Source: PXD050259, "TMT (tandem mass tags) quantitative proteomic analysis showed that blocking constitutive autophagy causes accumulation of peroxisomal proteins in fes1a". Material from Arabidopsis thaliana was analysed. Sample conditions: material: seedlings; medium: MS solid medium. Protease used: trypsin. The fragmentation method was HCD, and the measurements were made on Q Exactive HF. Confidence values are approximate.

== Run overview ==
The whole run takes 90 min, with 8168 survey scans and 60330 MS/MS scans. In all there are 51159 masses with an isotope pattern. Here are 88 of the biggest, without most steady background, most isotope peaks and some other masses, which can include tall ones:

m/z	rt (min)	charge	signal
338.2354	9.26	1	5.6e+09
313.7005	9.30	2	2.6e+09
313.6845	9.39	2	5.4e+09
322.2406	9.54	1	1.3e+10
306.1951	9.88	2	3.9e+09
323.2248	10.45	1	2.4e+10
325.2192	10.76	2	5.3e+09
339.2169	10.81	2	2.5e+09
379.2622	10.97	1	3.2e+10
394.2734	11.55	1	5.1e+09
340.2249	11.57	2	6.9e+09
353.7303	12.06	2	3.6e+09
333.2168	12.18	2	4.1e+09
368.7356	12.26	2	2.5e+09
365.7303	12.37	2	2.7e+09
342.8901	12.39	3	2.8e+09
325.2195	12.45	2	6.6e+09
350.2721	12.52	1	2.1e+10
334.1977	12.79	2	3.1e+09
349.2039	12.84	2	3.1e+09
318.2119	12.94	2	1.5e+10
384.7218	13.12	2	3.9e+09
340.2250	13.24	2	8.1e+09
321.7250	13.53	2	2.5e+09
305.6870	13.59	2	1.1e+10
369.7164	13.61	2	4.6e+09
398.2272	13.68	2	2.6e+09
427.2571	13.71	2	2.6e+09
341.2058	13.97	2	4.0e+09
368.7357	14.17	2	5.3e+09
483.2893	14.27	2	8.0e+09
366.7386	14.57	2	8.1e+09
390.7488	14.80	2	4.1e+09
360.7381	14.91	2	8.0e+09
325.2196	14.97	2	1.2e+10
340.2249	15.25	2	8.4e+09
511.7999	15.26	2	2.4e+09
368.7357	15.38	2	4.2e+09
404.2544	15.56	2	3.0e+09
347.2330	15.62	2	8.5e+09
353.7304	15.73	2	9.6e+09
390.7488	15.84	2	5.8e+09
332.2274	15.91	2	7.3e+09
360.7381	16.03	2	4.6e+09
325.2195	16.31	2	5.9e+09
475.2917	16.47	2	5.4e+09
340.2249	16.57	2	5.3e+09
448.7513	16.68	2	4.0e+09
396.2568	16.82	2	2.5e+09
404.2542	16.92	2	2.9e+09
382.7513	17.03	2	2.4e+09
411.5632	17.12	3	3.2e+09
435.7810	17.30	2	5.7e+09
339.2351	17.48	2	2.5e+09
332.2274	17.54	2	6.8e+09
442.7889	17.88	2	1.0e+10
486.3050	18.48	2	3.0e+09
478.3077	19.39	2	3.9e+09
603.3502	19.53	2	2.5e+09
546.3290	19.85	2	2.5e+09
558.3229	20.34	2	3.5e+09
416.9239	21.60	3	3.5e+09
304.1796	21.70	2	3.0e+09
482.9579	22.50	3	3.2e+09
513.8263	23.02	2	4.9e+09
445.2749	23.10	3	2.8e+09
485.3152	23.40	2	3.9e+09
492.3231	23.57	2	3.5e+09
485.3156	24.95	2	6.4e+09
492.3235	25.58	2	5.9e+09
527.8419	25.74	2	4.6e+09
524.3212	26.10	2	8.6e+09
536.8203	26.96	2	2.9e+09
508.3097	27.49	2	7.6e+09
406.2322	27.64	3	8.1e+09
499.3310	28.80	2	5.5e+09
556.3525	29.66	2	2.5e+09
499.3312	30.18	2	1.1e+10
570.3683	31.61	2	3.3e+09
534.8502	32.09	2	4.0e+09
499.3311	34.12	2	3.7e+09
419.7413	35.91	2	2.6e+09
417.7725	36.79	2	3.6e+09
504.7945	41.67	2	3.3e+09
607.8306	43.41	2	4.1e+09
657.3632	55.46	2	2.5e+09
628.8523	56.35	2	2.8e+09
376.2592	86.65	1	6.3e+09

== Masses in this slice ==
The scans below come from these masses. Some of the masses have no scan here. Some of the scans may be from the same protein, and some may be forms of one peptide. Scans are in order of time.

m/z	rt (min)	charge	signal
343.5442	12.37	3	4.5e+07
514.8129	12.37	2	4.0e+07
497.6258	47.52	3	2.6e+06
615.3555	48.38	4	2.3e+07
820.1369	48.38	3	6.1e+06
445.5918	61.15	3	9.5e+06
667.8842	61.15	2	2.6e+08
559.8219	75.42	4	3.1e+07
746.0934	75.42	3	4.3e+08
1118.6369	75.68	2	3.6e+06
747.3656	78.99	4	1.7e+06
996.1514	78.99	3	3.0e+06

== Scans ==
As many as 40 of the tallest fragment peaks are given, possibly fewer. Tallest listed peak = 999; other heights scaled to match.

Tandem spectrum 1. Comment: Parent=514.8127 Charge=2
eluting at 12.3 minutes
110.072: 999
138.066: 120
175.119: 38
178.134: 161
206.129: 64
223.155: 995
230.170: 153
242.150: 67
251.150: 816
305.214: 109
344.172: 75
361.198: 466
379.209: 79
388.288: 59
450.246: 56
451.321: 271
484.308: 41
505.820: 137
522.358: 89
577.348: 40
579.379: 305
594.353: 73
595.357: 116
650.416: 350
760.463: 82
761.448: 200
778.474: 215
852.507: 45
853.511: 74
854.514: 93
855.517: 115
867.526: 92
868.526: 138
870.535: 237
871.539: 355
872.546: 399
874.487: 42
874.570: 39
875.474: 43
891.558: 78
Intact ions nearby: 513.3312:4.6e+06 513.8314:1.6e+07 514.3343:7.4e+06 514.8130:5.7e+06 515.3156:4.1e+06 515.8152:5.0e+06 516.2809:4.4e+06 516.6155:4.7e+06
Explained peaks: y1 +K[TMTpro] = 451.321, y2 +A = 522.358, y3 +G = 579.379, y4 +A = 650.416, y5 +Q = 778.474, y6 +L = 891.558, b2 +HL = 251.150, b3 +Q = 379.209, b4 +A = 450.246, y5-NH3 = 761.448, b3-H2O = 361.198, a2 = 223.155, internal-LQ = 242.150, immonium H = 110.072, cleaved tag = 305.214
Proposed peptide: HLQAGAK[TMTpro], very strong
Protein: Glyceraldehyde-3-phosphate dehydrogenase GAPA2, chloroplastic (GAPA2, Q9LPW0)

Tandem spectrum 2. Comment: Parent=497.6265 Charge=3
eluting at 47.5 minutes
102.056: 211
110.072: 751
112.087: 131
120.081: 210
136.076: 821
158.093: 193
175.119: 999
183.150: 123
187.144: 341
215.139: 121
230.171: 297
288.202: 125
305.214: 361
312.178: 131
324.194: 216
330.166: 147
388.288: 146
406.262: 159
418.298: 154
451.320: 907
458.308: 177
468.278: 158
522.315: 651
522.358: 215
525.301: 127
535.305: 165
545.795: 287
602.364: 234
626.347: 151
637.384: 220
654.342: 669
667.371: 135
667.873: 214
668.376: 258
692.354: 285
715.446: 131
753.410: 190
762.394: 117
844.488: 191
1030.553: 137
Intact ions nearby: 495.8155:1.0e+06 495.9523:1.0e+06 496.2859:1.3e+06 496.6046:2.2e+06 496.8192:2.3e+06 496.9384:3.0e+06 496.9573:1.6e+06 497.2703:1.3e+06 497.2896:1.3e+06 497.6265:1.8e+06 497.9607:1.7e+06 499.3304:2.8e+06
Explained peaks: y1 +R = 175.119, y2 +I = 288.202, y5 +SNI = 602.364, y6 +I = 715.446, y7 +E = 844.488, y9 +AD = 1030.553, b3^2 +[TMTpro]-RAD = 324.194, b7^2 = 545.795, y1-NH3 = 158.093, internal-EIS = 330.166, immonium E = 102.056, immonium R-NH3 = 112.087, cleaved tag = 305.214
Proposed peptide: [TMTpro]-RADEISNIIR, very strong
Protein: ATP synthase subunit alpha, chloroplastic (atpA, P56757)

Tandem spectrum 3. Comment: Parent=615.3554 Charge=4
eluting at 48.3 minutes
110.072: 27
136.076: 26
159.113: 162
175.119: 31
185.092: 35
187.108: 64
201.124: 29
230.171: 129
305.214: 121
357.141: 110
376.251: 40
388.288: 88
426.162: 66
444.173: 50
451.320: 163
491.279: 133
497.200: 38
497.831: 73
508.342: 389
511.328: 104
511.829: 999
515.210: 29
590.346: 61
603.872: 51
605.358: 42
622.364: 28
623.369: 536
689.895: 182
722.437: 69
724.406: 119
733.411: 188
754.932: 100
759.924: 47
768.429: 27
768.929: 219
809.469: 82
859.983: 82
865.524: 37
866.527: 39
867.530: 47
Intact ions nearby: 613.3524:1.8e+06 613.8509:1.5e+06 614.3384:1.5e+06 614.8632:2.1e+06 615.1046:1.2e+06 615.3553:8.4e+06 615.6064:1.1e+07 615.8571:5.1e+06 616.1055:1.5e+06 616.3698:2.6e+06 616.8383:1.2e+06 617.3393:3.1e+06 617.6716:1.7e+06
Explained peaks: y1 +K[TMTpro] = 451.320, y2 +G = 508.342, y3 +D = 623.369, y4 +V = 722.437, y5 +S = 809.469, b1 +[TMTpro]-A = 376.251, b2 +D = 491.279, b3 +V = 590.346, b4^2 +K[TMTpro] = 511.829, b6^2 +PS = 603.872, b8^2 +GD = 689.895, b9^2 +S = 733.411, b10^2 +A = 768.929, y3-H2O = 605.358, b9-H2O^2 = 724.406, b10-H2O^2 = 759.924, b12-H2O^2 = 859.983, internal-SV-CO = 159.113, internal-PS = 185.092, internal-SV = 187.108, internal-LS = 201.124, internal-PSGD = 357.141, internal-PSGDS = 444.173, internal-PSGDSA = 515.210, cleaved tag = 305.214
Proposed peptide: [TMTpro]-ADVK[TMTpro]PSGDSALSVDGK[TMTpro], very strong
Protein: Glyceraldehyde-3-phosphate dehydrogenase GAPA2, chloroplastic (GAPA2, Q9LPW0)

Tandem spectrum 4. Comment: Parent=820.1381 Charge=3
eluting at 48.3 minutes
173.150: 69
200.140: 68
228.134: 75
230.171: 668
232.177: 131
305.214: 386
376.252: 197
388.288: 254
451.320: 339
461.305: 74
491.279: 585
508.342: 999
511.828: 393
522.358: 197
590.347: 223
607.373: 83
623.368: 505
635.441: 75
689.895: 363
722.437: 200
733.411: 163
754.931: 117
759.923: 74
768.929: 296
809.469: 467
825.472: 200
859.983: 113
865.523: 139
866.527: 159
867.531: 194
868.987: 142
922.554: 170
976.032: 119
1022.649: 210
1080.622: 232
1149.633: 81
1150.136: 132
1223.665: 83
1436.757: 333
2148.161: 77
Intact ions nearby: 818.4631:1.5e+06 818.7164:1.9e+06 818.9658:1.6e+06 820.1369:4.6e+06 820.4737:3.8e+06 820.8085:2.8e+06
Same neutral mass as scan 3, in a different charge state and at about the same time. The peaks in common include scan 3's b8^2, b9^2, b10^2, y1, y2, y3, y4 and y5.
Explained peaks: y1 +K[TMTpro] = 451.320, y2 +G = 508.342, y3 +D = 623.368, y4 +V = 722.437, y5 +S = 809.469, y6 +L = 922.554, y8 +SA = 1080.622, y12 = 1436.757, b1 +[TMTpro]-A = 376.252, b2 +D = 491.279, b3 +V = 590.347, b4 +K[TMTpro] = 1022.649, b4^2 = 511.828, b8^2 = 689.895, b9^2 +S = 733.411, b10^2 +A = 768.929, b11^2 +L = 825.472, b12^2 +S = 868.987, b14^2 +VD = 976.032, b10-H2O^2 = 759.923, b12-H2O^2 = 859.983, cleaved tag = 305.214
Proposed peptide: [TMTpro]-ADVK[TMTpro]PSGDSALSVDGK[TMTpro], very strong
Protein: Glyceraldehyde-3-phosphate dehydrogenase GAPA2, chloroplastic (GAPA2, Q9LPW0)

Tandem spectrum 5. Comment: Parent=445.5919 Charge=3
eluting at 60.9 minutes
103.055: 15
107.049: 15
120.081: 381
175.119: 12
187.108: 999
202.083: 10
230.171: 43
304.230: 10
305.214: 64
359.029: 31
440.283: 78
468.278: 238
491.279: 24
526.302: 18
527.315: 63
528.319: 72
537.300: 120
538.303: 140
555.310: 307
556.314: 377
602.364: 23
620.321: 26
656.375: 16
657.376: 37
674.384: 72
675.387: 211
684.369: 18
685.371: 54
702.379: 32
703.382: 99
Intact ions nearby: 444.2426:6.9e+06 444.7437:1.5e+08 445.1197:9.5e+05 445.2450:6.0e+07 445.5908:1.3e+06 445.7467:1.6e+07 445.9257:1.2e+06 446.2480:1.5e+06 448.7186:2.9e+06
Explained peaks: y1 +R = 175.119, y5 = 602.364, b2 +[TMTpro]-AD = 491.279, b3 +E = 620.321, cleaved tag = 305.214
Proposed peptide: [TMTpro]-ADEISNIIR, strong
Protein: ATP synthase subunit alpha, chloroplastic (atpA, P56757)

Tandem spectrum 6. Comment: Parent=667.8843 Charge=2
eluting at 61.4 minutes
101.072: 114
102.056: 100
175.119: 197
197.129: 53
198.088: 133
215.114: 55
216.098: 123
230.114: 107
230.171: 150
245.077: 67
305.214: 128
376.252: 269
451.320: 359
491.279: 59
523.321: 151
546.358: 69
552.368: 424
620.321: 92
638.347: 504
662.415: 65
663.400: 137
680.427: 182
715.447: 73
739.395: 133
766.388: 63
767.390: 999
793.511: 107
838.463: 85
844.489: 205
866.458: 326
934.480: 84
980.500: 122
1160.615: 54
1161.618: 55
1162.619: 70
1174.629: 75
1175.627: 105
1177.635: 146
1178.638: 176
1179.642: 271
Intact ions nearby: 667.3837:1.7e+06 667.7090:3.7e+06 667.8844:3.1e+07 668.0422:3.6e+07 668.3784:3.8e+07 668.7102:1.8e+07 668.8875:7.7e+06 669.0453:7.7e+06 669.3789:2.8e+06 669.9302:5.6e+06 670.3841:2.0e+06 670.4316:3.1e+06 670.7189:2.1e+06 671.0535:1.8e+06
Same neutral mass as scan 5, in a different charge state and at about the same time. The peaks in common include that scan's b2, b3 and y1.
Explained peaks: y1 +R = 175.119, y6 = 715.447, y7 +E = 844.489, b1 +[TMTpro]-A = 376.252, b2 +D = 491.279, b3 +E = 620.321, b6 +ISN = 934.480, immonium E = 102.056, cleaved tag = 305.214
Proposed peptide: [TMTpro]-ADEISNIIR, strong
Protein: ATP synthase subunit alpha, chloroplastic (atpA, P56757)

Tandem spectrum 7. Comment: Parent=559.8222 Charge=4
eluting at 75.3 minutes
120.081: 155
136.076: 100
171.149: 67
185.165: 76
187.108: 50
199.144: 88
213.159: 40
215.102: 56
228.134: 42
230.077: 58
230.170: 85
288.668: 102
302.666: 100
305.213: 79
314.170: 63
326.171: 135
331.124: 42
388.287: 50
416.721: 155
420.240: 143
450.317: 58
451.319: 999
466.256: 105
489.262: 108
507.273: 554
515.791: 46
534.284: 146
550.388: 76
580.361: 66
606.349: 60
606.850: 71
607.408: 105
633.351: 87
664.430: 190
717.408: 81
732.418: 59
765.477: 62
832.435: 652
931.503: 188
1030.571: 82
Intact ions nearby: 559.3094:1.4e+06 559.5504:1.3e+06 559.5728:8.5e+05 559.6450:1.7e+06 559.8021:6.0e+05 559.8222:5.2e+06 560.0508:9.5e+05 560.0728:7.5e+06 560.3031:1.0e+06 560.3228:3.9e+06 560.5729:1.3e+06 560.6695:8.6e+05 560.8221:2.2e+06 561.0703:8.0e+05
Explained peaks: y1 +K[TMTpro] = 451.319, y2 +V = 550.388, y3 +G = 607.408, y4 +G = 664.430, y5 +T = 765.477, b1 +[TMTpro]-D = 420.240, b2 +S = 507.273, b4 +PL = 717.408, b5 +D = 832.435, b6 +V = 931.503, b7 +V = 1030.571, b2-H2O = 489.262, internal-VV-CO = 171.149, internal-VI-CO = 185.165, internal-DV-CO = 187.108, internal-VV = 199.144, internal-VI = 213.159, internal-DV = 215.102, internal-IN = 228.134, internal-ND = 230.077, internal-DVV = 314.170, internal-PLD = 326.171, internal-NDT = 331.124, cleaved tag = 305.213
Proposed peptide: [TMTpro]-DSPLDVVVINDTGGVK[TMTpro], very strong
Protein: Glyceraldehyde-3-phosphate dehydrogenase GAPA2, chloroplastic (GAPA2, Q9LPW0)

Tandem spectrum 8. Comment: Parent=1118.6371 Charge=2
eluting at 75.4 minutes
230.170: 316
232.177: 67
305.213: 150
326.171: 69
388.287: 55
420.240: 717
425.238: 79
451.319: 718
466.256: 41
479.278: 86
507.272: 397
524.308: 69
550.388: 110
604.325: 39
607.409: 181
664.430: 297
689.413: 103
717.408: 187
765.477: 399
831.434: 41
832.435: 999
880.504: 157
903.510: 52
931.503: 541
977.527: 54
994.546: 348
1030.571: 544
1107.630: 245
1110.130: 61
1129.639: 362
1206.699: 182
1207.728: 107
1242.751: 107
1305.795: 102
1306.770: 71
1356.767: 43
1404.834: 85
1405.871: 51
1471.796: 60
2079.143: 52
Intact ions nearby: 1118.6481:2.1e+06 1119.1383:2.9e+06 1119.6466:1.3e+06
Same neutral mass as scan 7, at another charge and at about the same time. Shared peaks include that scan's b5, b6, b7, y1, y2, y3, y4 and y5.
Explained peaks: y1 +K[TMTpro] = 451.319, y2 +V = 550.388, y3 +G = 607.409, y4 +G = 664.430, y5 +T = 765.477, y6 +D = 880.504, y7 +N = 994.546, y8 +I = 1107.630, y9 +V = 1206.699, y11 +VV = 1404.834, b1 +[TMTpro]-D = 420.240, b2 +S = 507.272, b3 +P = 604.325, b4 +L = 717.408, b5 +D = 832.435, b6 +V = 931.503, b7 +V = 1030.571, b8 +V = 1129.639, b10 +IN = 1356.767, b11 +D = 1471.796, y7-NH3 = 977.527, a2 = 479.278, a4 = 689.413, a6 = 903.510, precursor-NH3^2 = 1110.130, internal-PLD = 326.171, internal-PLDV = 425.238, internal-PLDVV = 524.308, cleaved tag = 305.213
Proposed peptide: [TMTpro]-DSPLDVVVINDTGGVK[TMTpro], very strong
Protein: Glyceraldehyde-3-phosphate dehydrogenase GAPA2, chloroplastic (GAPA2, Q9LPW0)

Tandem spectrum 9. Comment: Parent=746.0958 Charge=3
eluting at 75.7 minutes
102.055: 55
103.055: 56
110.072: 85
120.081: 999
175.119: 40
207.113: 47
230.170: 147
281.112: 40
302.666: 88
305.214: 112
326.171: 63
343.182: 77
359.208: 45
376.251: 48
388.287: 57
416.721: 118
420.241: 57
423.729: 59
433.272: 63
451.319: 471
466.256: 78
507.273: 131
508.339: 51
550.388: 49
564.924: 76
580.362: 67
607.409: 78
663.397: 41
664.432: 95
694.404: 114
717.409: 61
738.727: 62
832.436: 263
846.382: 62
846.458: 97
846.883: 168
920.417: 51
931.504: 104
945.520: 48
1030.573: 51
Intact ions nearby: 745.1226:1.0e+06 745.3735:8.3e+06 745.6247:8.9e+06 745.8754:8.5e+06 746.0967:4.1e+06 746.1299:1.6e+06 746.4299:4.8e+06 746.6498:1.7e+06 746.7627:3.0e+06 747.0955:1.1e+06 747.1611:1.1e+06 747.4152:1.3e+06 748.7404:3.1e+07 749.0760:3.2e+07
The same neutral mass as scan 7, at another charge and at about the same time. Shared peaks include that scan's b4, b5, b6, b7, y1, y2, y3 and y4.
Explained peaks: y1 +K[TMTpro] = 451.319, y2 +V = 550.388, y3 +G = 607.409, y4 +G = 664.432, b1 +[TMTpro]-D = 420.241, b2 +S = 507.273, b4 +PL = 717.409, b5 +D = 832.436, b6 +V = 931.504, b7 +V = 1030.573, y11-NH3^2 = 694.404, internal-PLD = 326.171, cleaved tag = 305.214
Proposed peptide: [TMTpro]-DSPLDVVVINDTGGVK[TMTpro], very strong
Protein: Glyceraldehyde-3-phosphate dehydrogenase GAPA2, chloroplastic (GAPA2, Q9LPW0)

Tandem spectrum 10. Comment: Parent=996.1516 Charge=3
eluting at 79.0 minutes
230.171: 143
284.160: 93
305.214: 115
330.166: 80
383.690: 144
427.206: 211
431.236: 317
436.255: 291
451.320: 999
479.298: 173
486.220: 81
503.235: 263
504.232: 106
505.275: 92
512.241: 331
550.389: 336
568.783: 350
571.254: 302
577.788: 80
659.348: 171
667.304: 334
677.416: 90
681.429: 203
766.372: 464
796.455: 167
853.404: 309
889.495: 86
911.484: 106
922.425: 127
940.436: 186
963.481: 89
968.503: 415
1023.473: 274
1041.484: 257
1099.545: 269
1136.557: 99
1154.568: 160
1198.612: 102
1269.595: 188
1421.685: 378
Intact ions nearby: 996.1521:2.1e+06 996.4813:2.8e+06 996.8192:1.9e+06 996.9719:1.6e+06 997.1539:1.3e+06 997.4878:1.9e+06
Explained peaks: y1 +K[TMTpro] = 451.320, y2 +V = 550.389, y3 +M = 681.429, y4 +D = 796.455, y5 +D = 911.484, y6 +G = 968.503, y7 +M = 1099.545, y8 +V = 1198.612, b3 +[TMTpro]-C[Carbamidomethyl]SD = 667.304, b4 +V = 766.372, b5 +S = 853.404, b6 +S = 940.436, b7 +T = 1041.484, b8 +I = 1154.568, b9 +D = 1269.595, b6-H2O = 922.425, b7-H2O = 1023.473, b8-H2O = 1136.557, internal-TID = 330.166, cleaved tag = 305.214
Proposed peptide: [TMTpro]-C[Carbamidomethyl]SDVSSTIDSSLTMVMGDDMVK[TMTpro], very strong
Protein: Glyceraldehyde-3-phosphate dehydrogenase GAPA2, chloroplastic (GAPA2, Q9LPW0)

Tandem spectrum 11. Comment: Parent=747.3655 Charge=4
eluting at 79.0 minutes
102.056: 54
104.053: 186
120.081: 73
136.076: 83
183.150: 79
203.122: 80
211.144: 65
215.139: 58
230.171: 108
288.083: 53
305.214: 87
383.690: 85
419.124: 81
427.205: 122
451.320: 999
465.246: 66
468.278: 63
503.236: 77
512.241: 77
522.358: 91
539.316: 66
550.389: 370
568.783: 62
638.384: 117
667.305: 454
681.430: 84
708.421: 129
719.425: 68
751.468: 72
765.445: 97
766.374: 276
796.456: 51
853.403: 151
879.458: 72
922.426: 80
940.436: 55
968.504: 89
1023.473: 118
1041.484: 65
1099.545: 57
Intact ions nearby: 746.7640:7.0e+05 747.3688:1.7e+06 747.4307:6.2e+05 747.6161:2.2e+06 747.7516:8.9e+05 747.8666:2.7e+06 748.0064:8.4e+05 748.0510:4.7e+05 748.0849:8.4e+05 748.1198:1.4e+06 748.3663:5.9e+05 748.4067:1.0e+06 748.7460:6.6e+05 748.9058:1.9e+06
The same neutral mass as scan 10, at another charge and at about the same time. Shared peaks include that scan's b6, b7, y1, y2, y3, y4, y6 and y7.
Explained peaks: y1 +K[TMTpro] = 451.320, y2 +V = 550.389, y3 +M = 681.430, y4 +D = 796.456, y6 +GD = 968.504, y7 +M = 1099.545, b1 +[TMTpro]-C[Carbamidomethyl] = 465.246, b3 +SD = 667.305, b4 +V = 766.374, b5 +S = 853.403, b6 +S = 940.436, b7 +T = 1041.484, b6-H2O = 922.426, b7-H2O = 1023.473, internal-TI = 215.139, internal-GDD = 288.083, internal-MGDD = 419.124, immonium M = 104.053, cleaved tag = 305.214
Proposed peptide: [TMTpro]-C[Carbamidomethyl]SDVSSTIDSSLTMVMGDDMVK[TMTpro], very strong
Protein: Glyceraldehyde-3-phosphate dehydrogenase GAPA2, chloroplastic (GAPA2, Q9LPW0)

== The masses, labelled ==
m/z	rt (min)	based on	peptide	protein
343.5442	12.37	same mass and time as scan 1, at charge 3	HLQAGAK[TMTpro]	GAPA2
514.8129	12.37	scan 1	HLQAGAK[TMTpro]	GAPA2
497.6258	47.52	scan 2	[TMTpro]-RADEISNIIR	atpA
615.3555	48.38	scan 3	[TMTpro]-ADVK[TMTpro]PSGDSALSVDGK[TMTpro]	GAPA2
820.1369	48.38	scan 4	[TMTpro]-ADVK[TMTpro]PSGDSALSVDGK[TMTpro]	GAPA2
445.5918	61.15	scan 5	[TMTpro]-ADEISNIIR	atpA
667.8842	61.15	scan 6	[TMTpro]-ADEISNIIR	atpA
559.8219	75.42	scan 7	[TMTpro]-DSPLDVVVINDTGGVK[TMTpro]	GAPA2
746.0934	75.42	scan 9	[TMTpro]-DSPLDVVVINDTGGVK[TMTpro]	GAPA2
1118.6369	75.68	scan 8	[TMTpro]-DSPLDVVVINDTGGVK[TMTpro]	GAPA2
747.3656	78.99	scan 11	[TMTpro]-C[Carbamidomethyl]SDVSSTIDSSLTMVMGDDMVK[TMTpro]	GAPA2
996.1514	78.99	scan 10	[TMTpro]-C[Carbamidomethyl]SDVSSTIDSSLTMVMGDDMVK[TMTpro]	GAPA2

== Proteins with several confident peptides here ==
- Scans 1, 3, 4, 7, 8, 9, 10 and 11: 4 peptides of Glyceraldehyde-3-phosphate dehydrogenase GAPA2, chloroplastic (GAPA2, Q9LPW0). These scans cover residues 88-103, 120-135, 174-180 and 351-372 of its 399 residues.
- Scans 2, 5 and 6: 2 peptides of ATP synthase subunit alpha, chloroplastic (atpA, P56757). These scans cover residues 5-14 of its 507 residues.